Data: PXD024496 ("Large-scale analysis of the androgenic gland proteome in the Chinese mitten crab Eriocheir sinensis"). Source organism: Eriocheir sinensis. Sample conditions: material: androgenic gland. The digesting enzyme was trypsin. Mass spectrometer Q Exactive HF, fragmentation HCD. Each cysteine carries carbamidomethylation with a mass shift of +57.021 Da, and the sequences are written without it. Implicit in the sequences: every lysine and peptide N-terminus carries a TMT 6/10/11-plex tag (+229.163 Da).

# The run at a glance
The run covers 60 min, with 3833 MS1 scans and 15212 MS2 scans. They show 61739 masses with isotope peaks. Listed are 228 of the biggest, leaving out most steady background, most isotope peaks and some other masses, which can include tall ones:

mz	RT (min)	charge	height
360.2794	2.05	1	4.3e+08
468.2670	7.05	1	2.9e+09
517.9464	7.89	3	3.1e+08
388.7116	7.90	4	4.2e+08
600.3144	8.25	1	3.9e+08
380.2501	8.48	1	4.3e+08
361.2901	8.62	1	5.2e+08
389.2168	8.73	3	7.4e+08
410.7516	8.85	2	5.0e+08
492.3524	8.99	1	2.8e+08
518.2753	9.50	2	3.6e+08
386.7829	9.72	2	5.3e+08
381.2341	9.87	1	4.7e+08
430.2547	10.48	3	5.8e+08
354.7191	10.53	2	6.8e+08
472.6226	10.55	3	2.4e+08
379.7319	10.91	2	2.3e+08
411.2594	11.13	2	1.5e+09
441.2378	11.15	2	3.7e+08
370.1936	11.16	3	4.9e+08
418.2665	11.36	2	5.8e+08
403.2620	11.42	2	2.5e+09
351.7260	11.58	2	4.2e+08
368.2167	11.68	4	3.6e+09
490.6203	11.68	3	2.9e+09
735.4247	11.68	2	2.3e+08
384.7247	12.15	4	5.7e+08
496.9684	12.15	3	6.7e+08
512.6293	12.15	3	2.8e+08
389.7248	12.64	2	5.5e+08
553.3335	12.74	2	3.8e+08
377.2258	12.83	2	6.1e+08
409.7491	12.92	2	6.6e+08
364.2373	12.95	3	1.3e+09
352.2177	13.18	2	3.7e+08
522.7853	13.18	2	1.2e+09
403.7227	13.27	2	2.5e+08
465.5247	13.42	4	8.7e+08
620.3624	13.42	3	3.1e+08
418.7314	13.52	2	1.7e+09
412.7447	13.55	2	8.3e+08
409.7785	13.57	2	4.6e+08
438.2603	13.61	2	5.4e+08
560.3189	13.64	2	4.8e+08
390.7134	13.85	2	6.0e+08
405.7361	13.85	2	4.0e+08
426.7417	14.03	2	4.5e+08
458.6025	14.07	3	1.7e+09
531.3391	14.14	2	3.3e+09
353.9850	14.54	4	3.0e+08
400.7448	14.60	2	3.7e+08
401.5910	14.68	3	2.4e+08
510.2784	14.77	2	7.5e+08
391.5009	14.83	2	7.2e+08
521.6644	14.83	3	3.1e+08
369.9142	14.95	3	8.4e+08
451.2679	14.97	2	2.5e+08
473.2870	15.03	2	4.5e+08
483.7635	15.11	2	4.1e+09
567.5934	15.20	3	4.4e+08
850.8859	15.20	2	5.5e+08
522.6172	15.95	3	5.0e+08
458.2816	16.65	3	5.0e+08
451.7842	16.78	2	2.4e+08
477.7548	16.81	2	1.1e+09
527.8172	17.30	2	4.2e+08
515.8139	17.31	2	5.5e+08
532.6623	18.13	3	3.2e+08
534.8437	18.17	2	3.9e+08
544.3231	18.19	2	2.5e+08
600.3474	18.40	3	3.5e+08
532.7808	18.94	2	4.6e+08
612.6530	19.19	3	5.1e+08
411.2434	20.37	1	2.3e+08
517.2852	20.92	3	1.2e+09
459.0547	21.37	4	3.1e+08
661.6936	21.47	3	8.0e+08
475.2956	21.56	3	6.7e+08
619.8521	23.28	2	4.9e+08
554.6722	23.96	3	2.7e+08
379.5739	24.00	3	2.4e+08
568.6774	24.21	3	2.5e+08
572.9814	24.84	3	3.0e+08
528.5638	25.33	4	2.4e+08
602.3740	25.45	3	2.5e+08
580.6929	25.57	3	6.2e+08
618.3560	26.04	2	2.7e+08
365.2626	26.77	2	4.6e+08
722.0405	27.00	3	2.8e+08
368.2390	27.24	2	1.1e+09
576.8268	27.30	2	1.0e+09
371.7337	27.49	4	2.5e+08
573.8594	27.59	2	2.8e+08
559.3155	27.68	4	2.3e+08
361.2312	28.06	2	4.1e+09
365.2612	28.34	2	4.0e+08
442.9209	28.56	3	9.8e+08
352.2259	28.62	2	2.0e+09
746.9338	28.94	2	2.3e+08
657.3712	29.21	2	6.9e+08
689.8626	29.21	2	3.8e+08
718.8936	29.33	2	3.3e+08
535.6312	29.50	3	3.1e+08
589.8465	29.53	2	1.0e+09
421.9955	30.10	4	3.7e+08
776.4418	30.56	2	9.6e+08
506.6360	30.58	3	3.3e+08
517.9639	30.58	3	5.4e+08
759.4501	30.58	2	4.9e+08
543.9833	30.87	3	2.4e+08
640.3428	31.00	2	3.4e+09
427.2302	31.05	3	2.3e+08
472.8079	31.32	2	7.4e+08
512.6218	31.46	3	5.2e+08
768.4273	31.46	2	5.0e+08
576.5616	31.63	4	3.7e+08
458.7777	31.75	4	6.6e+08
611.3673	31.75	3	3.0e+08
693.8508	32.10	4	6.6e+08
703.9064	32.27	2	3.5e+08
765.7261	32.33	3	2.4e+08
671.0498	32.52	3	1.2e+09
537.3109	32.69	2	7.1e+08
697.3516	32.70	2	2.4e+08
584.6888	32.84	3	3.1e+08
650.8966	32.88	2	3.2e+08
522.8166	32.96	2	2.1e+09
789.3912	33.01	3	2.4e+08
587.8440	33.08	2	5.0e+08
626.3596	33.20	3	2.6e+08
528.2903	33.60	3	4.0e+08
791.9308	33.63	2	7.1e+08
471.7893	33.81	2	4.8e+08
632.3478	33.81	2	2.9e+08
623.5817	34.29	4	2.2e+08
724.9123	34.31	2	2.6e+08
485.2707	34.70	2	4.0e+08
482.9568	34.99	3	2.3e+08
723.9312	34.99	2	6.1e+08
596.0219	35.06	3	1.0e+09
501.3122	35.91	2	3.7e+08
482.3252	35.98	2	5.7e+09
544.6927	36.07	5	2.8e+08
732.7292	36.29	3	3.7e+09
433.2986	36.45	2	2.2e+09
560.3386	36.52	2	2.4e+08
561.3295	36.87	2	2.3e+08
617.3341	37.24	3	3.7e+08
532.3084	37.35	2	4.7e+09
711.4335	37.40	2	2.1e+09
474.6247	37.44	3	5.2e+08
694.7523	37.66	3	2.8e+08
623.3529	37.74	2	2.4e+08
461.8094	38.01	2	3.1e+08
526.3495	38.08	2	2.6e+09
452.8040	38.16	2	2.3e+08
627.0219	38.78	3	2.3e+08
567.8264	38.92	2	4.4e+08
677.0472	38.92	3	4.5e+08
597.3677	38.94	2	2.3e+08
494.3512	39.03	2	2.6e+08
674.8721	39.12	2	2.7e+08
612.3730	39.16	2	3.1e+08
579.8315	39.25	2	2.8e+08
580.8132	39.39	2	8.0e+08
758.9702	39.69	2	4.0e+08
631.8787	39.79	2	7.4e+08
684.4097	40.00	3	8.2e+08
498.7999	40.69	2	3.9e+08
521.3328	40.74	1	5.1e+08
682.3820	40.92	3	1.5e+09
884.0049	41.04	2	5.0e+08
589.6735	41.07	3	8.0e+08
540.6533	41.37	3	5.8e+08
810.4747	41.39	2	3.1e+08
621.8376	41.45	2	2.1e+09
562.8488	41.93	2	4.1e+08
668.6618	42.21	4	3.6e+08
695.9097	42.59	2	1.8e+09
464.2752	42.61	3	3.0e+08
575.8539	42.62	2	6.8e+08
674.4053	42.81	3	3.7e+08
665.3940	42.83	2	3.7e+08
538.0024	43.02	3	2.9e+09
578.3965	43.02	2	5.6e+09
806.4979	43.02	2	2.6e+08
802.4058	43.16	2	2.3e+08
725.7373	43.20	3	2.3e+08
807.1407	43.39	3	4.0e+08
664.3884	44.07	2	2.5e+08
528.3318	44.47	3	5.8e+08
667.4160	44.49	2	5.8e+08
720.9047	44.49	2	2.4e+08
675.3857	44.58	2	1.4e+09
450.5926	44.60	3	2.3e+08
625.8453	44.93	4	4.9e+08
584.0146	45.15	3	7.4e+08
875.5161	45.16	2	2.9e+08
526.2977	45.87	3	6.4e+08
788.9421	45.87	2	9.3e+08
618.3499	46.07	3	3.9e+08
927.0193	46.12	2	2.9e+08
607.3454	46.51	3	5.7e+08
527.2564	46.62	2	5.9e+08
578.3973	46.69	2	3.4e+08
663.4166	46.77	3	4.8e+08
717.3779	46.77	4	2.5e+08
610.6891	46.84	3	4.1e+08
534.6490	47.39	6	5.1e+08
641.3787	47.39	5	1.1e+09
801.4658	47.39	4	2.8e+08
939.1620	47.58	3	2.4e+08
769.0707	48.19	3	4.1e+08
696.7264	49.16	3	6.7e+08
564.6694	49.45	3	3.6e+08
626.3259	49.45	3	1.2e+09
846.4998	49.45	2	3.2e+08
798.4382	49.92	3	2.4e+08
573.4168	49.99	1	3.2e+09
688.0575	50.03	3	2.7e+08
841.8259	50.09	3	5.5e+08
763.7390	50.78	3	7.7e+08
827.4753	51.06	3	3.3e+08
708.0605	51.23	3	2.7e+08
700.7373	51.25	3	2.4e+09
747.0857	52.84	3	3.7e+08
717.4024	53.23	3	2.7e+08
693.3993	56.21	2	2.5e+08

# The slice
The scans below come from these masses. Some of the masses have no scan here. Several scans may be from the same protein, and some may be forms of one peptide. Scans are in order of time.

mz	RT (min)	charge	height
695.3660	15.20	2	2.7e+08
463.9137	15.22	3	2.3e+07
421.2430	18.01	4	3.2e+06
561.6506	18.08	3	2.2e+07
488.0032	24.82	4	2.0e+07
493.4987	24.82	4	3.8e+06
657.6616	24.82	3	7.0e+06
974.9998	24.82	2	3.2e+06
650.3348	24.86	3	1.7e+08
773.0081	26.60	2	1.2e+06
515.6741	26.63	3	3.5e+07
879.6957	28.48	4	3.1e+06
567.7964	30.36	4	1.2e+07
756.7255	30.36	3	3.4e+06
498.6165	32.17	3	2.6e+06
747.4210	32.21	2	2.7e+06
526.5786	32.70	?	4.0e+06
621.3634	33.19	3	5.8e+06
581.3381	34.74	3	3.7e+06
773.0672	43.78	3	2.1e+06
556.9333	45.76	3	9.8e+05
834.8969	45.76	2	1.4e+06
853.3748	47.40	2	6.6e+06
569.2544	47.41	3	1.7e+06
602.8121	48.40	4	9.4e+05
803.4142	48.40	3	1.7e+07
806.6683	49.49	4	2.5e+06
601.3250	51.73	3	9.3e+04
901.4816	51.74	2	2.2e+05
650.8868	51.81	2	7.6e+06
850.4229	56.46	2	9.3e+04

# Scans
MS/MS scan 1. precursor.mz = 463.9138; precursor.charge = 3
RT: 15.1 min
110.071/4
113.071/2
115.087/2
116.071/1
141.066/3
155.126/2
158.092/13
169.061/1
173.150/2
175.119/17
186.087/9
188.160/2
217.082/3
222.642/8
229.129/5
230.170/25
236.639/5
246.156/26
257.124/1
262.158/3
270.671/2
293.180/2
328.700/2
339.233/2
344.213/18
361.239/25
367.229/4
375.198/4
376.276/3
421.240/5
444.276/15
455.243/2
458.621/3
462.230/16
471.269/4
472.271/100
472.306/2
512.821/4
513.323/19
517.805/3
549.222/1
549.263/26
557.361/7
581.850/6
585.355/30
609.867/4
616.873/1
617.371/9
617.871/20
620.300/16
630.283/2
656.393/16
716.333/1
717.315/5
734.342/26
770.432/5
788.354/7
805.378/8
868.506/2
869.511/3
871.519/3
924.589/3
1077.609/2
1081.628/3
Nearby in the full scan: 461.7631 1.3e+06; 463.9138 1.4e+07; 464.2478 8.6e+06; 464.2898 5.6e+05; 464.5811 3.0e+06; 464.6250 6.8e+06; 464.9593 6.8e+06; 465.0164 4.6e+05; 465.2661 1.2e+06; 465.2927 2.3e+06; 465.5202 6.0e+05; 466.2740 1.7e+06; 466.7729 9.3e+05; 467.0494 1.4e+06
Peak assignments: 175.119 is y1 +R | 246.156 is y2 +A | 375.198 is y3 +E | 462.230 is y4 +S | 549.263 is y5 +S | 620.300 is y6 +A | 734.342 is y7 +N | 805.378 is y8 +A | 344.213 is b1 +N | 472.271 is b2 +Q | 585.355 is b3 +L | 656.393 is b4 +A | 770.432 is b5 +N | 158.092 is y1-NH3 | 229.129 is y2-NH3 | 716.333 is y7-H2O | 717.315 is y7-NH3 | 788.354 is y8-NH3 | 455.243 is b2-NH3 | 444.276 is a2 | 557.361 is a3 | 186.087 is int. AN | 217.082 is int. SE | 257.124 is int. ANA | 230.170 is cleaved tag
Rank 1: NQLANASSEAR, 99%
Protein: superoxide dismutase (MnSOD, I6LKW8, Eriocheir sinensis)

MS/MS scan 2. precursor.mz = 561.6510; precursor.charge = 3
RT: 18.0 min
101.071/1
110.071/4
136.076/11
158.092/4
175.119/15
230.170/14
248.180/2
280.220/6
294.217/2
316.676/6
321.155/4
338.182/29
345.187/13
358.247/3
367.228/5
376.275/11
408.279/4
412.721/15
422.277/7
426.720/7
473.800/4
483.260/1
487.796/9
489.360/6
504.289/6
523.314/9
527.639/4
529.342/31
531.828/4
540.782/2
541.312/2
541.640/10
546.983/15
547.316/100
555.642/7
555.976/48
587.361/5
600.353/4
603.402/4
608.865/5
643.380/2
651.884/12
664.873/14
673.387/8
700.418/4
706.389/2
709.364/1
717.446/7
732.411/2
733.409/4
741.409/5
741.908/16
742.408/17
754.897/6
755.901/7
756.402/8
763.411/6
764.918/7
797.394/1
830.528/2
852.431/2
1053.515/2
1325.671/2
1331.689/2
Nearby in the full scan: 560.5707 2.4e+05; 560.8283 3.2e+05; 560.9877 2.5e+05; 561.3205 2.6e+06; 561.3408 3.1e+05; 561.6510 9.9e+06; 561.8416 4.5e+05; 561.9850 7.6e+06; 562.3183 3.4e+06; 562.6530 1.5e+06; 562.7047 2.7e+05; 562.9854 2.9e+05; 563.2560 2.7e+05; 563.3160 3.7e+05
Peak assignments: 376.275 is y1 +K | 489.360 is y2 +L | 603.402 is y3 +N | 717.446 is y4 +N | 830.528 is y5 +I | 367.228 is b1 +H | 504.289 is b2 +H | 316.676 is b3²⁺ +Q | 345.187 is b4²⁺ +G | 852.431 is b5 +Y | 426.720 is b5²⁺ | 483.260 is b6²⁺ +I | 700.418 is y4-NH3 | 555.642 is prec-NH3³⁺ | 101.071 is imm. Q | 110.071 is imm. H | 136.076 is imm. Y | 230.170 is cleaved tag | 555.976 is prec-NH3³⁺ 13C
Rank 1: HHQGYINNLK with an M+1 precursor, 85%; HHQGYIN[Deamidated]NLK, 5%
The 1 Da shift has two readings: isotope or deamidation.
Protein: superoxide dismutase (MnSOD, I6LKW8, Eriocheir sinensis)

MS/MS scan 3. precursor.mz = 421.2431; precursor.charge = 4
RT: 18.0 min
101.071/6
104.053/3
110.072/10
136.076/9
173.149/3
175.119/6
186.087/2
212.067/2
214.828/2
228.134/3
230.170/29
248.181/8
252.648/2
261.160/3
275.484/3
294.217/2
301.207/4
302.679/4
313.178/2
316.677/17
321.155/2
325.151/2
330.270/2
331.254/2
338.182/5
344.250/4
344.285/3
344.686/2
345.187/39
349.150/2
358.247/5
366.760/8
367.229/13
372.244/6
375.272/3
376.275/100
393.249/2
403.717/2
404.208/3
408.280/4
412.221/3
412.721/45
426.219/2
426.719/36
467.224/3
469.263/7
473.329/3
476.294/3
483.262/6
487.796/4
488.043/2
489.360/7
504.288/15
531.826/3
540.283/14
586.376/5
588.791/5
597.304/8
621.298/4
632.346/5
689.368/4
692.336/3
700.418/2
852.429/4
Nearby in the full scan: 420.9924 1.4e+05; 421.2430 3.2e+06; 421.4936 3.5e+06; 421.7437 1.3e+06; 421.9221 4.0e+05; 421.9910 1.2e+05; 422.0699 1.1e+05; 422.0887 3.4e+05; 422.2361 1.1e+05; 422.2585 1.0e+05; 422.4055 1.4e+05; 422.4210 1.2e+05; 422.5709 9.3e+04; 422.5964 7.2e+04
Peak assignments: 376.275 is y1 +K | 489.360 is y2 +L | 367.229 is b1 +H | 504.288 is b2 +H | 252.648 is b2²⁺ | 632.346 is b3 +Q | 316.677 is b3²⁺ | 689.368 is b4 +G | 345.187 is b4²⁺ | 852.429 is b5 +Y | 426.719 is b5²⁺ | 483.262 is b6²⁺ +I | 540.283 is b7²⁺ +N | 597.304 is b8²⁺ +N | 586.376 is y3-NH3 | 700.418 is y4-NH3 | 588.791 is b8-NH3²⁺ | 476.294 is a2 | 186.087 is int. QG | 228.134 is int. IN | 349.150 is int. QGY | 101.071 is imm. Q | 110.072 is imm. H | 136.076 is imm. Y | 230.170 is cleaved tag
Rank 1: HHQGYINNLK, 99%
Protein: superoxide dismutase (MnSOD, I6LKW8, Eriocheir sinensis)

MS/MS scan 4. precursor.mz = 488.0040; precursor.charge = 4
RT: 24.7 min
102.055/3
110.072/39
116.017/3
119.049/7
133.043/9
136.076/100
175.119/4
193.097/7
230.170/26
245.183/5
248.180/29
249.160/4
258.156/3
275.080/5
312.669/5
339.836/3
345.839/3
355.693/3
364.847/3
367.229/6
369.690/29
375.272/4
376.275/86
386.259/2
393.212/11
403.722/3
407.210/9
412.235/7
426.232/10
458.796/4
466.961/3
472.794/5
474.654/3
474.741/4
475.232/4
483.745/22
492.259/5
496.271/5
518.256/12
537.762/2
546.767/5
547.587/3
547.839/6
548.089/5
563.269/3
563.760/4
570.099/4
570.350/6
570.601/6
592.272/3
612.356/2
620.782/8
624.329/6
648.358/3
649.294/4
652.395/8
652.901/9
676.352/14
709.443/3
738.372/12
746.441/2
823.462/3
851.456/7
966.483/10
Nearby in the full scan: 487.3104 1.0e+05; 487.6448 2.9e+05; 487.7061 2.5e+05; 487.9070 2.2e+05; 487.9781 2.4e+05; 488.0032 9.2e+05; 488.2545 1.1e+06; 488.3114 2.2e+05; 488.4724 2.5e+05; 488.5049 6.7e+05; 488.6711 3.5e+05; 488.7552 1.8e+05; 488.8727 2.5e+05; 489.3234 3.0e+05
Peak assignments: 376.275 is y1 +K | 245.183 is y2²⁺ +L | 709.443 is y4 +GY | 492.259 is y7²⁺ +CGG | 367.229 is b1 +H | 496.271 is b2 +E | 624.329 is b3 +Q | 312.669 is b3²⁺ | 738.372 is b4 +N | 369.690 is b4²⁺ | 851.456 is b5 +I | 426.232 is b5²⁺ | 966.483 is b6 +D | 483.745 is b6²⁺ | 563.760 is b7²⁺ +C | 592.272 is b8²⁺ +G | 620.782 is b9²⁺ +G | 649.294 is b10²⁺ +G | 474.741 is b6-H2O²⁺ | 475.232 is b6-NH3²⁺ | 823.462 is a5 | 275.080 is int. CGG | 102.055 is imm. E | 110.072 is imm. H | 133.043 is imm. C(cam) | 136.076 is imm. Y | 230.170 is cleaved tag
Rank 1: HEQNIDCGGGYLK, 99%
Protein: Calreticulin (A0A193DUV8, Eriocheir sinensis)

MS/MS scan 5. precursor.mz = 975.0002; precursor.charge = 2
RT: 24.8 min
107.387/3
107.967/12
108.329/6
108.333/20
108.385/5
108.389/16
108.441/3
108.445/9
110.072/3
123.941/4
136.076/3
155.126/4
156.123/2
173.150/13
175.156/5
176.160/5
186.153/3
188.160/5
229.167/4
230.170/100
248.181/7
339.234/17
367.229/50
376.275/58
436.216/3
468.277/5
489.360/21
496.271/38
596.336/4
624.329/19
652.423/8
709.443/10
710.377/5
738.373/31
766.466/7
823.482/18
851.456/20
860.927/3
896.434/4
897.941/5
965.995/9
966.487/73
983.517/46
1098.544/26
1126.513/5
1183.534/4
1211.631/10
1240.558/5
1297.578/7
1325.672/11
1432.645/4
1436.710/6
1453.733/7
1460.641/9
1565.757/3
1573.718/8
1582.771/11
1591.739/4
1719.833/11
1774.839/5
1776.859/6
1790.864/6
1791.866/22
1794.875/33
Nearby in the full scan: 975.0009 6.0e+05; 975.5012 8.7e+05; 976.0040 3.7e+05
The same neutral mass as scan 4, in a different charge state and at about the same time. Shared peaks include scan 4's b1, b2, b3, b4, b5, b6, y1 and y4.
Peak assignments: 376.275 is y1 +K | 489.360 is y2 +L | 652.423 is y3 +Y | 709.443 is y4 +G | 766.466 is y5 +G | 823.482 is y6 +G | 983.517 is y7 +C | 1098.544 is y8 +D | 1211.631 is y9 +I | 1325.672 is y10 +N | 1453.733 is y11 +Q | 1582.771 is y12 +E | 367.229 is b1 +H | 496.271 is b2 +E | 624.329 is b3 +Q | 738.373 is b4 +N | 851.456 is b5 +I | 966.487 is b6 +D | 1126.513 is b7 +C | 1183.534 is b8 +G | 1240.558 is b9 +G | 1297.578 is b10 +G | 1460.641 is b11 +Y | 1573.718 is b12 +L | 1436.710 is y11-NH3 | 1565.757 is y12-NH3 | 339.234 is a1 | 468.277 is a2 | 596.336 is a3 | 710.377 is a4 | 1432.645 is a11 | 965.995 is prec-H2O²⁺ | 110.072 is imm. H | 136.076 is imm. Y | 230.170 is cleaved tag
Rank 1: HEQNIDCGGGYLK, 99%
Protein: Calreticulin (A0A193DUV8, Eriocheir sinensis)

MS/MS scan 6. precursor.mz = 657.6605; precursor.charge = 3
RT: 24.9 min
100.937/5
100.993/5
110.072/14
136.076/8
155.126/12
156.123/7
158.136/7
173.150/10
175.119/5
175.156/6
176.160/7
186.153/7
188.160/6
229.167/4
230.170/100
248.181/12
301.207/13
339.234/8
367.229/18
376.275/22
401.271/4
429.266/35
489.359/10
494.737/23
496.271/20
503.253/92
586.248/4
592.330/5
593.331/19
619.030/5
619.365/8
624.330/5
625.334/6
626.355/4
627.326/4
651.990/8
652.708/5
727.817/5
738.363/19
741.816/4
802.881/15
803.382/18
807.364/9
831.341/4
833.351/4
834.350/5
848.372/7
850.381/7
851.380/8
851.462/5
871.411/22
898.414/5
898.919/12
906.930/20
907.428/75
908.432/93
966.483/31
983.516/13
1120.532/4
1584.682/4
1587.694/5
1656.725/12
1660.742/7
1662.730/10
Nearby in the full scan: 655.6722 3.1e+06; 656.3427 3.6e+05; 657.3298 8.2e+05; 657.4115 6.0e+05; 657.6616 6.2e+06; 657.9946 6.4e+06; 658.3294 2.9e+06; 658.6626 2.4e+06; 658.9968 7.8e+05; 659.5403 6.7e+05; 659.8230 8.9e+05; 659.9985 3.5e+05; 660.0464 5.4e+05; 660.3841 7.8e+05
Compared with scan 4, the neutral mass is about 21.97 Da heavier. Shared peaks include that scan's b1, b2, b3, b5 and y1. Moved by the same mass, divided by the ion's charge: scan 4's b6²⁺ to 494.737.
Peak assignments: 376.275 is y1 +K | 489.359 is y2 +L | 983.516 is y7 | 1120.532 is y8 +D[Cation:Na] | 802.881 is y12²⁺ | 367.229 is b1 +H | 496.271 is b2 +E | 624.330 is b3 +Q | 851.462 is b5 +NI | 494.737 is b6²⁺ +D[Cation:Na] | 741.816 is b11²⁺ | 966.483 is y7-NH3 | 339.234 is a1 | 651.990 is prec-NH3³⁺ | 110.072 is imm. H | 136.076 is imm. Y | 230.170 is cleaved tag | 803.382 is y12²⁺ 13C
Rank 1: HEQNIDCGGGYLK with a sodium ion in place of a proton (+21.982 Da) (unlocalised), 90%
Protein: Calreticulin (A0A193DUV8, Eriocheir sinensis)

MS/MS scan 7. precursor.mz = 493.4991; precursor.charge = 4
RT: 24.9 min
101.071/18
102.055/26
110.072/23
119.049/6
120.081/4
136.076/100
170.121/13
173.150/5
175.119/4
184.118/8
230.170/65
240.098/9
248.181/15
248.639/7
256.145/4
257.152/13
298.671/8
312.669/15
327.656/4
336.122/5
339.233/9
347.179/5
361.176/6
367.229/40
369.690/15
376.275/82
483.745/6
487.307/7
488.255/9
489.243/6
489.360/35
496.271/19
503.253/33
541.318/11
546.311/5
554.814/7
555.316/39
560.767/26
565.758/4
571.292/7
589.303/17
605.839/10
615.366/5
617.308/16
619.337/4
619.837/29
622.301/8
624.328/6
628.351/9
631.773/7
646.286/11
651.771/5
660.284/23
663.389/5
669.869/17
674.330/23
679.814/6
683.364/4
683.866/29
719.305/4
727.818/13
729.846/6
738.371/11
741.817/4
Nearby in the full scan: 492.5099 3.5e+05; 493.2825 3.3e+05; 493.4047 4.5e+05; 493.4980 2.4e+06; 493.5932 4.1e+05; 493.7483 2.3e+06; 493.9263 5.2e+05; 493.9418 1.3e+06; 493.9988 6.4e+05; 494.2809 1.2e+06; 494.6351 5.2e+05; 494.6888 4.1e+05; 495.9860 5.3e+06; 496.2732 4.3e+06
Same neutral mass as scan 6, at another charge and at about the same time. Shared peaks include scan 6's b1, b2, b3, b11²⁺, y1 and y2.
Peak assignments: 376.275 is y1 +K | 489.360 is y2 +L | 560.767 is y8²⁺ | 617.308 is y9²⁺ +I | 674.330 is y10²⁺ +N | 367.229 is b1 +H | 184.118 is b1²⁺ | 496.271 is b2 +E | 248.639 is b2²⁺ | 624.328 is b3 +Q | 312.669 is b3²⁺ | 738.371 is b4 +N | 369.690 is b4²⁺ | 631.773 is b9²⁺ | 660.284 is b10²⁺ +G | 741.817 is b11²⁺ +Y | 483.745 is y7-NH3²⁺ | 729.846 is y11-NH3²⁺ | 361.176 is b4-NH3²⁺ | 651.771 is b10-NH3²⁺ | 339.233 is a1 | 489.243 is prec-NH3⁴⁺ | 101.071 is imm. Q | 102.055 is imm. E | 110.072 is imm. H | 136.076 is imm. Y | 230.170 is cleaved tag
Rank 1: HEQNIDCGGGYLK with a sodium ion in place of a proton (+21.982 Da); the site is not settled, 90%
Protein: Calreticulin (A0A193DUV8, Eriocheir sinensis)

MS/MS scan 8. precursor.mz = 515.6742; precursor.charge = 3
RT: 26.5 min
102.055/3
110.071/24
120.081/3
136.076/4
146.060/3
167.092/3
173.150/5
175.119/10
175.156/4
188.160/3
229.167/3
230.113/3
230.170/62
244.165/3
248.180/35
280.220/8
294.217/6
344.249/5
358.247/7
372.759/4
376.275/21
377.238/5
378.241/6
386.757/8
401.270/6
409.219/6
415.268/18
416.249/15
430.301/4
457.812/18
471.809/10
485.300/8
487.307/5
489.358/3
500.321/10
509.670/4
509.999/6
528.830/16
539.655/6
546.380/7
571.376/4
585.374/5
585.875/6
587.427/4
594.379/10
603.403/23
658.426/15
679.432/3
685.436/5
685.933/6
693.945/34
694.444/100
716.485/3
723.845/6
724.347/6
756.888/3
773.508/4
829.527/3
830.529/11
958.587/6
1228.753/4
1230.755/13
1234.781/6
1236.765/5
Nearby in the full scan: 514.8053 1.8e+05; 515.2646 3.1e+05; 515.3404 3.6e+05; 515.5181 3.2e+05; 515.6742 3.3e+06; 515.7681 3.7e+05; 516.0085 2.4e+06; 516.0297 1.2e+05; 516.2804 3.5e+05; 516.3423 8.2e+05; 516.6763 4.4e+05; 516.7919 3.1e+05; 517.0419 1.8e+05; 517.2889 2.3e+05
Peak assignments: 376.275 is y1 +K | 489.358 is y2 +L | 546.380 is y3 +G | 603.403 is y4 +G | 716.485 is y5 +L | 773.508 is y6 +G | 830.529 is y7 +G | 958.587 is y8 +Q | 587.427 is b1 +K | 294.217 is b1²⁺ | 358.247 is b2²⁺ +Q | 386.757 is b3²⁺ +G | 829.527 is b4 +G | 415.268 is b4²⁺ | 471.809 is b5²⁺ +L | 500.321 is b6²⁺ +G | 528.830 is b7²⁺ +G | 585.374 is b8²⁺ +L | 378.241 is b3-NH3²⁺ | 509.670 is prec-H2O³⁺ | 509.999 is prec-NH3³⁺ | 230.170 is cleaved tag | 585.875 is b8²⁺ 13C
Rank 1: KQGGLGGLK, 99%
Protein: thioredoxin-dependent peroxiredoxin (Prx3, A0A7G3S466, Eriocheir sinensis)

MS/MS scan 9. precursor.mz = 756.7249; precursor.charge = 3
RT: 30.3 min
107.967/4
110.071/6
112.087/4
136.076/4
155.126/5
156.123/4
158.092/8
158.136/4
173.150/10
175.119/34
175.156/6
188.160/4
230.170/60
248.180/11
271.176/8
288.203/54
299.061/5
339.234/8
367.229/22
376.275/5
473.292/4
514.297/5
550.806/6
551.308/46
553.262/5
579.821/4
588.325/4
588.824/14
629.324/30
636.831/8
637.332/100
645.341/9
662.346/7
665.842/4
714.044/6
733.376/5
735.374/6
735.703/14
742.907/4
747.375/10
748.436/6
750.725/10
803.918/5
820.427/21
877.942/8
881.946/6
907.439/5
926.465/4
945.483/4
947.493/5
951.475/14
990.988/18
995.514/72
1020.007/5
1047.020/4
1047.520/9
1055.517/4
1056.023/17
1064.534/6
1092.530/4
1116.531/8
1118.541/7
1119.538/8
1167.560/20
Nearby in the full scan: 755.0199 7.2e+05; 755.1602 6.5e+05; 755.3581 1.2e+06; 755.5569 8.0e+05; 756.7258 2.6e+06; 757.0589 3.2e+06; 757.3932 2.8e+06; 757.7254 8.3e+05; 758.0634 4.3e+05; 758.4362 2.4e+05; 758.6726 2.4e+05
Peak assignments: 175.119 is y1 +R | 288.203 is y2 +L | 662.346 is y6 | 995.514 is y9 +GYI | 1167.560 is y11 +GN[Deamidated] | 820.427 is y13²⁺ +KD | 877.942 is y14²⁺ +D | 951.475 is y15²⁺ +F | 367.229 is b1 +H | 514.297 is b2 +F | 629.324 is b3 +D | 551.308 is b5²⁺ +KD | 579.821 is b6²⁺ +G | 637.332 is b7²⁺ +N[Deamidated] | 665.842 is b8²⁺ +G | 747.375 is b9²⁺ +Y | 803.918 is b10²⁺ +I | 926.465 is b13²⁺ +SSA | 990.988 is b14²⁺ +E | 158.092 is y1-NH3 | 271.176 is y2-NH3 | 1092.530 is y10-H2O | 881.946 is b12-H2O²⁺ | 339.234 is a1 | 750.725 is prec-H2O³⁺ | 473.292 is int. DK | 645.341 is int. DKDG | 110.071 is imm. H | 112.087 is imm. R-NH3 | 136.076 is imm. Y | 230.170 is cleaved tag
Rank 1: HFDKDGN[Deamidated]GYISSAELR, 99%
Protein: Myosin essential light chain (I6LKT3, Eriocheir sinensis)

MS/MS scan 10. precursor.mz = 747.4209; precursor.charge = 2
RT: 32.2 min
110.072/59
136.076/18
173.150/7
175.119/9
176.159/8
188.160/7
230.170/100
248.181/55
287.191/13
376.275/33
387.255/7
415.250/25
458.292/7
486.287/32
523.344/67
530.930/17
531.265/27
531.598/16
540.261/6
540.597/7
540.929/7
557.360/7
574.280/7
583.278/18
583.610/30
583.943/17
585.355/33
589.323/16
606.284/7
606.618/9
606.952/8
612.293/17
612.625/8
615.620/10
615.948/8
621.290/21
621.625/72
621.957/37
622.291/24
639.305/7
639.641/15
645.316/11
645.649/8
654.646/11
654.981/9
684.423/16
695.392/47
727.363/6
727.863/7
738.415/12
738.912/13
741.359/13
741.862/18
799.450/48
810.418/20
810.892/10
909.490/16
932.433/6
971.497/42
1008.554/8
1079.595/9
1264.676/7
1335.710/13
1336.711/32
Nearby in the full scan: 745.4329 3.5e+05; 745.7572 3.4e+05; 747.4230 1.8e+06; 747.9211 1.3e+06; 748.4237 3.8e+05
Peak assignments: 376.275 is y1 +K | 523.344 is y2 +F | 695.392 is y4 +GD | 810.418 is y5 +N[Deamidated] | 909.490 is y6 +V | 1008.554 is y7 +V | 1079.595 is y8 +A | 287.191 is b1 +G | 415.250 is b2 +Q | 486.287 is b3 +A | 585.355 is b4 +V | 684.423 is b5 +V | 799.450 is b6 +N[Deamidated] | 971.497 is b8 +GD | 387.255 is a2 | 458.292 is a3 | 557.360 is a4 | 738.415 is prec-H2O²⁺ | 738.912 is prec-NH3²⁺ | 230.170 is cleaved tag
Rank 1: GQAVVN[Deamidated]GDFK, 99%
Protein: thioredoxin-dependent peroxiredoxin (Prx3, A0A7G3S466, Eriocheir sinensis)

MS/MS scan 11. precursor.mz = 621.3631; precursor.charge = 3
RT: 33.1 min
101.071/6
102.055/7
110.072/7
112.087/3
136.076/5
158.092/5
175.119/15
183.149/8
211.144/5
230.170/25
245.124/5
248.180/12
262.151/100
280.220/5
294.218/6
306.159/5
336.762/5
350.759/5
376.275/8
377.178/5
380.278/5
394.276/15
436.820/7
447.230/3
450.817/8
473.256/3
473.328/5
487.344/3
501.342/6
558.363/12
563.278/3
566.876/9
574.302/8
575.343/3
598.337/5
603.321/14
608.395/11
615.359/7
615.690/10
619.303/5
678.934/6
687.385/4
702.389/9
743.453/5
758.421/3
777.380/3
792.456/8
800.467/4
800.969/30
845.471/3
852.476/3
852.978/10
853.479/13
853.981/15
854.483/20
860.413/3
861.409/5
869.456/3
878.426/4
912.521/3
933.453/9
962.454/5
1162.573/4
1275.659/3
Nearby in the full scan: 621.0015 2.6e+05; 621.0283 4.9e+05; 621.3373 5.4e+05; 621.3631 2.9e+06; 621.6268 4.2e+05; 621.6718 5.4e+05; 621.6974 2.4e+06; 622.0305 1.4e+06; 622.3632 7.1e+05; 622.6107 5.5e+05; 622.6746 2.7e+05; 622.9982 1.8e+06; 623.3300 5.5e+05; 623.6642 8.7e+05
Peak assignments: none
Rank 1: unidentified

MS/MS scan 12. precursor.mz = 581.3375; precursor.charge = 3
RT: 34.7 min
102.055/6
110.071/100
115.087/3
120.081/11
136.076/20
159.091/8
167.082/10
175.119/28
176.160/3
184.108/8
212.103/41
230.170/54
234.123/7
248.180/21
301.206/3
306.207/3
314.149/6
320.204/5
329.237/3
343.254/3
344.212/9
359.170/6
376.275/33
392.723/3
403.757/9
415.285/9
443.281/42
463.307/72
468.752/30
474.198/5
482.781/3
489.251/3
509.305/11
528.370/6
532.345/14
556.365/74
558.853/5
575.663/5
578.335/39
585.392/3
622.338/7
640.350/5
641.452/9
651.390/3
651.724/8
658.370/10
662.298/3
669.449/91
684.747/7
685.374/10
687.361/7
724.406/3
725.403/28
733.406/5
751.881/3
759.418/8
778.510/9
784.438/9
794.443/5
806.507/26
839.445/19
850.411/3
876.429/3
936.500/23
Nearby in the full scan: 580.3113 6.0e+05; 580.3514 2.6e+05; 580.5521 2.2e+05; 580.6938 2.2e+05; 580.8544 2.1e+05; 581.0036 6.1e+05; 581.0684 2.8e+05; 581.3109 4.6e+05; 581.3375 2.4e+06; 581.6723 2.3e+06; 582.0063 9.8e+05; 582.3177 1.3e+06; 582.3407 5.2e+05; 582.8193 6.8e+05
Peak assignments: 376.275 is y1 +K | 463.307 is y2 +S | 578.335 is y3 +N[Deamidated] | 725.403 is y4 +F | 839.445 is y5 +N | 936.500 is y6 +P | 468.752 is y6²⁺ | 344.212 is b1 +N | 443.281 is b2 +V | 556.365 is b3 +I | 669.449 is b4 +I | 806.507 is b5 +H | 403.757 is b5²⁺ | 509.305 is b7²⁺ +PN | 640.350 is b9²⁺ +FN[Deamidated] | 415.285 is a2 | 528.370 is a3 | 641.452 is a4 | 778.510 is a5 | 575.663 is prec-NH3³⁺ | 184.108 is int. PN-CO | 212.103 is int. PN | 359.170 is int. PNF | 474.198 is int. PNFN[Deamidated] | 110.071 is imm. H | 120.081 is imm. F | 230.170 is cleaved tag
Rank 1: NVIIHPNFN[Deamidated]SK, 99%
Protein: Trypsin-like serine protease (C7EYE2, Eriocheir sinensis)

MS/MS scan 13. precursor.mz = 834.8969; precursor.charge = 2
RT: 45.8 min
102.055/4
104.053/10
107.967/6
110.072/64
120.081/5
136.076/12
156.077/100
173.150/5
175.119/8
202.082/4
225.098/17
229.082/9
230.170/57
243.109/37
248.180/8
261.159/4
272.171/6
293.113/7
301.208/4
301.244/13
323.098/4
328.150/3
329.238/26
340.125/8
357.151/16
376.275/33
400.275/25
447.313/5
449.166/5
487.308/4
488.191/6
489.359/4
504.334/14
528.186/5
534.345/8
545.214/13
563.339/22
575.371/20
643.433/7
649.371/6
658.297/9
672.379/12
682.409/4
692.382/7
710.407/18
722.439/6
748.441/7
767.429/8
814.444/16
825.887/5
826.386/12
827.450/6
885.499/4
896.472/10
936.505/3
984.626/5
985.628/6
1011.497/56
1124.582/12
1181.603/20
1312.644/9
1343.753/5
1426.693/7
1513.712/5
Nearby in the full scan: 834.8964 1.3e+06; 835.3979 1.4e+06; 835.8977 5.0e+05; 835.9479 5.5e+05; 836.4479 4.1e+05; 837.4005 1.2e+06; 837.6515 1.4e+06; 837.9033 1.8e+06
Peak assignments: 156.077 is y1 +H | 243.109 is y2 +S | 357.151 is y3 +N | 488.191 is y4 +M | 545.214 is y5 +G | 658.297 is y6 +I | 329.238 is b1 +V | 400.275 is b2 +A | 563.339 is b3 +Y | 710.407 is b4 +F | 767.429 is b5 +G | 896.472 is b6 +E | 1011.497 is b7 +D | 1124.582 is b8 +I | 1181.603 is b9 +G | 1312.644 is b10 +M | 1426.693 is b11 +N | 1513.712 is b12 +S | 225.098 is y2-H2O | 340.125 is y3-NH3 | 528.186 is y5-NH3 | 301.244 is a1 | 682.409 is a4 | 825.887 is prec-H2O²⁺ | 826.386 is prec-NH3²⁺ | 202.082 is int. NS | 449.166 is int. FGED | 102.055 is imm. E | 104.053 is imm. M | 110.072 is imm. H | 120.081 is imm. F | 136.076 is imm. Y | 230.170 is cleaved tag
Rank 1: VAYFGEDIGMNSH, 99%
Protein: Hemocyanin subunit 1 (A0A8K1X2Y2, Eriocheir sinensis)

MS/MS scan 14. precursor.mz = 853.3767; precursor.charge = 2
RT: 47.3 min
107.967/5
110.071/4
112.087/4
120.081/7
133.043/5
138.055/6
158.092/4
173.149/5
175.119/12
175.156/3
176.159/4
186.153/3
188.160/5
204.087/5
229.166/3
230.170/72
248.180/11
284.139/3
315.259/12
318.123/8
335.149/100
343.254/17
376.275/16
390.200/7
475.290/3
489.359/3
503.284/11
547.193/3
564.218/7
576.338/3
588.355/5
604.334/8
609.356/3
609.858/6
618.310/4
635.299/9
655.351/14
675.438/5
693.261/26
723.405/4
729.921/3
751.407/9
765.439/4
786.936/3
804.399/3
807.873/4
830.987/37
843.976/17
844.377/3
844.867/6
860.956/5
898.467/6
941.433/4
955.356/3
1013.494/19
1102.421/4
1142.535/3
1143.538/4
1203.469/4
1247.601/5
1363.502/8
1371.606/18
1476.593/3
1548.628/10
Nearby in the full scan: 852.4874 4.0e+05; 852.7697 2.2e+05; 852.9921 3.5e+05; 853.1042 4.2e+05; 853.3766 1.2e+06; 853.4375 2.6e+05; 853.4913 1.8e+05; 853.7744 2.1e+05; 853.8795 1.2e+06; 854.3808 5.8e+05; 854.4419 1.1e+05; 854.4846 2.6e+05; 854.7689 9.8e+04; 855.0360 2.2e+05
Peak assignments: 175.119 is y1 +R | 335.149 is y2 +C | 564.218 is y4 +ND | 693.261 is y5 +E | 955.356 is y7 +FD | 1102.421 is y8 +F | 1203.469 is y9 +T | 1363.502 is y10 +C | 343.254 is b1 +L | 503.284 is b2 +C | 604.334 is b3 +T | 751.407 is b4 +F | 898.467 is b5 +F | 1013.494 is b6 +D | 1142.535 is b7 +E | 1371.606 is b9 +ND | 158.092 is y1-NH3 | 318.123 is y2-NH3 | 547.193 is y4-NH3 | 315.259 is a1 | 475.290 is a2 | 576.338 is a3 | 723.405 is a4 | 844.377 is prec-H2O²⁺ | 844.867 is prec-NH3²⁺ | 112.087 is imm. R-NH3 | 120.081 is imm. F | 133.043 is imm. C(cam) | 230.170 is cleaved tag | 1143.538 is b7 13C
Rank 1: LCTFFDENDCR, 99%
Protein: Integrin beta (A0A0G3BIA0, Eriocheir sinensis)

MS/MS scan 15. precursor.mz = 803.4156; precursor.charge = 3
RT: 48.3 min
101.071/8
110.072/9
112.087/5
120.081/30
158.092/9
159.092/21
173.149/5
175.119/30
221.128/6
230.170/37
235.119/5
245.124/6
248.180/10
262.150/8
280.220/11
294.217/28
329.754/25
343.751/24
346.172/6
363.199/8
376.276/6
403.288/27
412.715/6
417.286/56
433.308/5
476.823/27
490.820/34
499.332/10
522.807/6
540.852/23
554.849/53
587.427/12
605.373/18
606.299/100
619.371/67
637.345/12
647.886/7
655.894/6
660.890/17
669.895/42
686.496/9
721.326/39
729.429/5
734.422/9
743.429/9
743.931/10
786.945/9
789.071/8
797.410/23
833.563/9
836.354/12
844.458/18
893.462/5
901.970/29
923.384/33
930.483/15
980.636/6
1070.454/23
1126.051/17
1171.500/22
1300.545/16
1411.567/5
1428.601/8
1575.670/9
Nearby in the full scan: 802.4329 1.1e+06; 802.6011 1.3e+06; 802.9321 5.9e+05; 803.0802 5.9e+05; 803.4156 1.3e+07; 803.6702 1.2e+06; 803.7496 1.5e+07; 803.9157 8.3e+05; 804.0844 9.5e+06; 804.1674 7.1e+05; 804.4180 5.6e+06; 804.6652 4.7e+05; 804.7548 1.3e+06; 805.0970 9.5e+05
Peak assignments: 175.119 is y1 +R | 262.150 is y2 +S | 363.199 is y3 +T | 606.299 is y5 +GW | 721.326 is y6 +D | 836.354 is y7 +D | 923.384 is y8 +S | 1070.454 is y9 +F | 1171.500 is y10 +T | 1300.545 is y11 +E | 1428.601 is y12 +Q | 1575.670 is y13 +F | 587.427 is b1 +K | 294.217 is b1²⁺ | 686.496 is b2 +V | 343.751 is b2²⁺ | 833.563 is b3 +F | 417.286 is b3²⁺ | 980.636 is b4 +F | 490.820 is b4²⁺ | 554.849 is b5²⁺ +Q | 619.371 is b6²⁺ +E | 669.895 is b7²⁺ +T | 743.429 is b8²⁺ +F | 786.945 is b9²⁺ +S | 844.458 is b10²⁺ +D | 901.970 is b11²⁺ +D | 930.483 is b12²⁺ +G | 158.092 is y1-NH3 | 245.124 is y2-NH3 | 346.172 is y3-NH3 | 1411.567 is y12-NH3 | 660.890 is b7-H2O²⁺ | 734.422 is b8-H2O²⁺ | 893.462 is b11-NH3²⁺ | 797.410 is prec-H2O³⁺ | 101.071 is imm. Q | 112.087 is imm. R-NH3 | 120.081 is imm. F | 159.092 is imm. W | 230.170 is cleaved tag | 743.931 is b8²⁺ 13C
Rank 1: KVFFQETFSDDGWTSR, 99%
Protein: Calreticulin (A0A193DUV8, Eriocheir sinensis)

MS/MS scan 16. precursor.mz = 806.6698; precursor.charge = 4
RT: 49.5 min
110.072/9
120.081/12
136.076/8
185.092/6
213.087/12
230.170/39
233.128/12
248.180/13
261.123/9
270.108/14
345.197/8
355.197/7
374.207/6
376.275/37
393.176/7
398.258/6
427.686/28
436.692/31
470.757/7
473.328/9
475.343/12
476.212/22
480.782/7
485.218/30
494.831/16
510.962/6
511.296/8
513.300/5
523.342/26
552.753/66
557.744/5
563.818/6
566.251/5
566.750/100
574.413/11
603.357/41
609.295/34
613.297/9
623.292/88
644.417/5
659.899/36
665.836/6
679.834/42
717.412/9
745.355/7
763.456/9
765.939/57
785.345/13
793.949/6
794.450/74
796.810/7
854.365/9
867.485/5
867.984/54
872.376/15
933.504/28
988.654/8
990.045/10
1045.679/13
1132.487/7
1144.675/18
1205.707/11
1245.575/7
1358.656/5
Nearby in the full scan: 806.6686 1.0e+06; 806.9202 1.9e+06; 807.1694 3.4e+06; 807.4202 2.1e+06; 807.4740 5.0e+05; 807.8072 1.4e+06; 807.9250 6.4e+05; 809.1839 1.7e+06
Peak assignments: 376.275 is y1 +K | 988.654 is y5 | 494.831 is y5²⁺ | 1045.679 is y6 +G | 523.342 is y6²⁺ | 1205.707 is y7 +C | 603.357 is y7²⁺ | 659.899 is y8²⁺ +I | 717.412 is y9²⁺ +D | 765.939 is y10²⁺ +P | 510.962 is y10³⁺ | 794.450 is y11²⁺ +G | 867.984 is y12²⁺ +F | 933.504 is y13²⁺ +M | 990.045 is y14²⁺ +L | 345.197 is b1 +D | 613.297 is b3 +MH | 785.345 is b5 +GD | 393.176 is b5²⁺ | 872.376 is b6 +S | 436.692 is b6²⁺ | 485.218 is b7²⁺ +P | 1132.487 is b8 +Y | 566.750 is b8²⁺ | 1245.575 is b9 +L | 623.292 is b9²⁺ | 1358.656 is b10 +L | 679.834 is b10²⁺ | 745.355 is b11²⁺ +M | 854.365 is b6-H2O | 427.686 is b6-H2O²⁺ | 476.212 is b7-H2O²⁺ | 557.744 is b8-H2O²⁺ | 185.092 is int. SP | 213.087 is int. PD | 233.128 is int. PY-CO | 261.123 is int. PY | 270.108 is int. GPD | 374.207 is int. PYL | 110.072 is imm. H | 120.081 is imm. F | 136.076 is imm. Y | 230.170 is cleaved tag | 511.296 is y10³⁺ 13C
Rank 1: DMHGDSPYLLMFGPDICGPGTKK, 99%
Protein: Calreticulin (A0A193DUV8, Eriocheir sinensis)

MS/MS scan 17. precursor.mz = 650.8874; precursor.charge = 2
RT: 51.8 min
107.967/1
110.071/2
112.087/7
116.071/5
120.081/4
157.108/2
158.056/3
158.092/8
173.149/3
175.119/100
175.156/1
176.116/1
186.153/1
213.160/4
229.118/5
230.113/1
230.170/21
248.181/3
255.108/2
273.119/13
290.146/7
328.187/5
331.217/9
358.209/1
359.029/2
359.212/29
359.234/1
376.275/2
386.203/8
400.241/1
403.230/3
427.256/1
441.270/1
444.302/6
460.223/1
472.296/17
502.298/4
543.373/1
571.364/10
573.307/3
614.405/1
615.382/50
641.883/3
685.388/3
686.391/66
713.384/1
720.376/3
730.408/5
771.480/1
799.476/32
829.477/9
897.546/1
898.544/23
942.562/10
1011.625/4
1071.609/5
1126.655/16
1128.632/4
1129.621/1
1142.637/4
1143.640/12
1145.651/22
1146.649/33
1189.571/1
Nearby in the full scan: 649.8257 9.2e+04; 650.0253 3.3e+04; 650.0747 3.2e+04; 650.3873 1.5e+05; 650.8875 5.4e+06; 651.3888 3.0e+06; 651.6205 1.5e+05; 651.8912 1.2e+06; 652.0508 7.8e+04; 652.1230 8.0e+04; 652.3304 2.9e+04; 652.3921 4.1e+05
Peak assignments: 175.119 is y1 +R | 290.146 is y2 +D | 403.230 is y3 +L | 502.298 is y4 +V | 615.382 is y5 +I | 730.408 is y6 +D | 829.477 is y7 +V | 942.562 is y8 +I | 359.212 is b1 +E | 472.296 is b2 +I | 571.364 is b3 +V | 686.391 is b4 +D | 799.476 is b5 +I | 898.544 is b6 +V | 1011.625 is b7 +L | 1126.655 is b8 +D | 157.108 is y1-H2O | 158.092 is y1-NH3 | 273.119 is y2-NH3 | 386.203 is y3-NH3 | 713.384 is y6-NH3 | 331.217 is a1 | 444.302 is a2 | 543.373 is a3 | 771.480 is a5 | 641.883 is prec-H2O²⁺ | 213.160 is int. IV | 229.118 is int. DI | 328.187 is int. IVD | 427.256 is int. VDIV | 441.270 is int. IVDI | 112.087 is imm. R-NH3 | 230.170 is cleaved tag
Rank 1: EIVDIVLDR, 99%
Protein: Tubulin alpha chain (TUBA, A0A1L1WPD3, Eriocheir sinensis)

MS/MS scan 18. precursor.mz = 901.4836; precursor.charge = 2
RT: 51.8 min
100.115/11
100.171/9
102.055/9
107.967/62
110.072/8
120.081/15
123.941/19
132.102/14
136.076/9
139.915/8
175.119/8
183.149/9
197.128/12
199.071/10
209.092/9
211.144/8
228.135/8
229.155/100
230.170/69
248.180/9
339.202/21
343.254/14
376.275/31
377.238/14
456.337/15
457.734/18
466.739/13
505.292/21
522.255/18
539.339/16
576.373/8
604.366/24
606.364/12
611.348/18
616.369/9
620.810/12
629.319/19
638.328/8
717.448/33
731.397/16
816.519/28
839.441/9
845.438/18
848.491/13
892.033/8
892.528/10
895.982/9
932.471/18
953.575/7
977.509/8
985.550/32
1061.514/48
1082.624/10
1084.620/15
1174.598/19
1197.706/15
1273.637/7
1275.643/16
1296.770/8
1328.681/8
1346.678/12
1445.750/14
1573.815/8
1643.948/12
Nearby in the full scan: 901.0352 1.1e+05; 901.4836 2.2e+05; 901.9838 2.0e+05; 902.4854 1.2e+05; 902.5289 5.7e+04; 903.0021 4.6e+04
Peak assignments: 132.102 is y1 +L | 229.155 is y2 +P | 343.254 is b1 +I | 456.337 is b2 +I | 616.369 is b3 +C | 731.397 is b4 +D | 845.438 is b5 +N | 932.471 is b6 +S | 1061.514 is b7 +E | 1174.598 is b8 +L | 1275.643 is b9 +T | 1346.678 is b10 +A | 1445.750 is b11 +V | 1573.815 is b12 +Q | 211.144 is y2-H2O | 339.202 is y3-H2O | 1328.681 is b10-H2O | 102.055 is imm. E | 230.170 is cleaved tag
Rank 1: IICDNSELTAVQPL, 99%
Protein: Peroxinectin (J9PD11, Eriocheir sinensis)

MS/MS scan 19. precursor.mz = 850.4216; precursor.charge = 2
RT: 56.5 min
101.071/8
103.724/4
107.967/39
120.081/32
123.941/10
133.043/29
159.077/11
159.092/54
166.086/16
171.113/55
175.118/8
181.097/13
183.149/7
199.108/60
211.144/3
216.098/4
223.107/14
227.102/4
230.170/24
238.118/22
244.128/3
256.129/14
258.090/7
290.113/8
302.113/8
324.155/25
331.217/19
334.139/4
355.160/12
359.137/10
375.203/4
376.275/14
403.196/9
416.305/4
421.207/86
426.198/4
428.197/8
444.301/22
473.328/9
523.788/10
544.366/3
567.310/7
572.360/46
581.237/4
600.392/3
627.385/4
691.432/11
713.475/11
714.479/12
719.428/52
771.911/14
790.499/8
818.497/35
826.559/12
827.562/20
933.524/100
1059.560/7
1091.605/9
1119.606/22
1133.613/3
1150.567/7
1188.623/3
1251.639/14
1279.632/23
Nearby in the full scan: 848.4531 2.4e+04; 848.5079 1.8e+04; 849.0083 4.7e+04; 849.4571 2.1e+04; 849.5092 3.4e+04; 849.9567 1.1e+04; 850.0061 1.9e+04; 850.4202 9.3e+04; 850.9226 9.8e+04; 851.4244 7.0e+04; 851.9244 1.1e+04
Peak assignments: 166.086 is y1 +F | 223.107 is y2 +G | 324.155 is y3 +T | 421.207 is y4 +P | 581.237 is y5 +C | 331.217 is b1 +T | 444.301 is b2 +I | 572.360 is b3 +Q | 719.428 is b4 +F | 818.497 is b5 +V | 933.524 is b6 +D | 1119.606 is b7 +W | 1279.632 is b8 +C | 403.196 is y4-H2O | 416.305 is a2 | 544.366 is a3 | 691.432 is a4 | 790.499 is a5 | 1091.605 is a7 | 1251.639 is a8 | 159.077 is int. TG | 171.113 is int. PT-CO | 181.097 is int. PT-H2O | 199.108 is int. PT | 238.118 is int. PTG-H2O | 256.129 is int. PTG | 258.090 is int. CP | 302.113 is int. DW | 359.137 is int. CPT | 375.203 is int. QFV | 101.071 is imm. Q | 120.081 is imm. F | 133.043 is imm. C(cam) | 159.092 is imm. W | 230.170 is cleaved tag
Rank 1: TIQFVDWCPTGF, 99%
Protein: Tubulin alpha chain (TUBA, A0A1L1WPD3, Eriocheir sinensis)

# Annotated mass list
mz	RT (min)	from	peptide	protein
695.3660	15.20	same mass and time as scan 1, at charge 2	NQLANASSEAR	MnSOD
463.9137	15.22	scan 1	NQLANASSEAR	MnSOD
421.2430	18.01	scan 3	HHQGYINNLK	MnSOD
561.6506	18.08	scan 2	HHQGYINNLK with an M+1 precursor	MnSOD
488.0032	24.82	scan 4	HEQNIDCGGGYLK	Calreticulin (A0A193DUV8)
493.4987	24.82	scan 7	HEQNIDCGGGYLK, carrying a sodium ion in place of a proton (+21.982 Da) at an undetermined site	Calreticulin (A0A193DUV8)
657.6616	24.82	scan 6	HEQNIDCGGGYLK and a sodium ion in place of a proton (+21.982 Da), position not fixed by the fragments	Calreticulin (A0A193DUV8)
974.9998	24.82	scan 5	HEQNIDCGGGYLK	Calreticulin (A0A193DUV8)
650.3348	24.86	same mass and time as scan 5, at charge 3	HEQNIDCGGGYLK	Calreticulin (A0A193DUV8)
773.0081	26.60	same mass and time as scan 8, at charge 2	KQGGLGGLK	Prx3
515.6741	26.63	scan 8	KQGGLGGLK	Prx3
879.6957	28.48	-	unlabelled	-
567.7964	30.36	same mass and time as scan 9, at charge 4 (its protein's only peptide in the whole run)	HFDKDGN[Deamidated]GYISSAELR	Myosin essential light chain (I6LKT3) (rests on one peptide)
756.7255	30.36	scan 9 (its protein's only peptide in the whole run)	HFDKDGN[Deamidated]GYISSAELR	Myosin essential light chain (I6LKT3) (rests on one peptide)
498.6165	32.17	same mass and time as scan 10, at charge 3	GQAVVN[Deamidated]GDFK	Prx3
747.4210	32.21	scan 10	GQAVVN[Deamidated]GDFK	Prx3
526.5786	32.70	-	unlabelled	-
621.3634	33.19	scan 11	unlabelled	-
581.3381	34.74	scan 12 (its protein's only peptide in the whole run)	NVIIHPNFN[Deamidated]SK	Trypsin-like serine protease (C7EYE2) (rests on one peptide)
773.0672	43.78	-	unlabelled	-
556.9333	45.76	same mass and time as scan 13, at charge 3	VAYFGEDIGMNSH	Hemocyanin subunit 1 (A0A8K1X2Y2)
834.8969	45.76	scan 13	VAYFGEDIGMNSH	Hemocyanin subunit 1 (A0A8K1X2Y2)
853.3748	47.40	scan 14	LCTFFDENDCR	Integrin beta (A0A0G3BIA0)
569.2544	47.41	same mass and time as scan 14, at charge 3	LCTFFDENDCR	Integrin beta (A0A0G3BIA0)
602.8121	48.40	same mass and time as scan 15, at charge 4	KVFFQETFSDDGWTSR	Calreticulin (A0A193DUV8)
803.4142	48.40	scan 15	KVFFQETFSDDGWTSR	Calreticulin (A0A193DUV8)
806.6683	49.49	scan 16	DMHGDSPYLLMFGPDICGPGTKK	Calreticulin (A0A193DUV8)
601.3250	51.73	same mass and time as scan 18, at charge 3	IICDNSELTAVQPL	Peroxinectin (J9PD11)
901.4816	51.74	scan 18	IICDNSELTAVQPL	Peroxinectin (J9PD11)
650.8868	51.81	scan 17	EIVDIVLDR	TUBA
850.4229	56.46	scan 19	TIQFVDWCPTGF	TUBA

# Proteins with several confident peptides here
- Scans 1, 2 and 3: 2 peptides of superoxide dismutase (MnSOD, I6LKW8, Eriocheir sinensis). These scans cover residues 29-39 and 114-123 of its 286 residues.
- Scans 4, 5, 6, 7, 15 and 16: 3 peptides of Calreticulin (A0A193DUV8, Eriocheir sinensis). These scans cover residues 18-33, 97-109 and 119-141 of its 406 residues.
- Scans 8 and 10: 2 peptides of thioredoxin-dependent peroxiredoxin (Prx3, A0A7G3S466, Eriocheir sinensis). These scans cover residues 45-54 and 120-128 of its 226 residues.
- Scans 17 and 19: 2 peptides of Tubulin alpha chain (TUBA, A0A1L1WPD3, Eriocheir sinensis). These scans cover residues 113-121 and 340-351 of its 451 residues.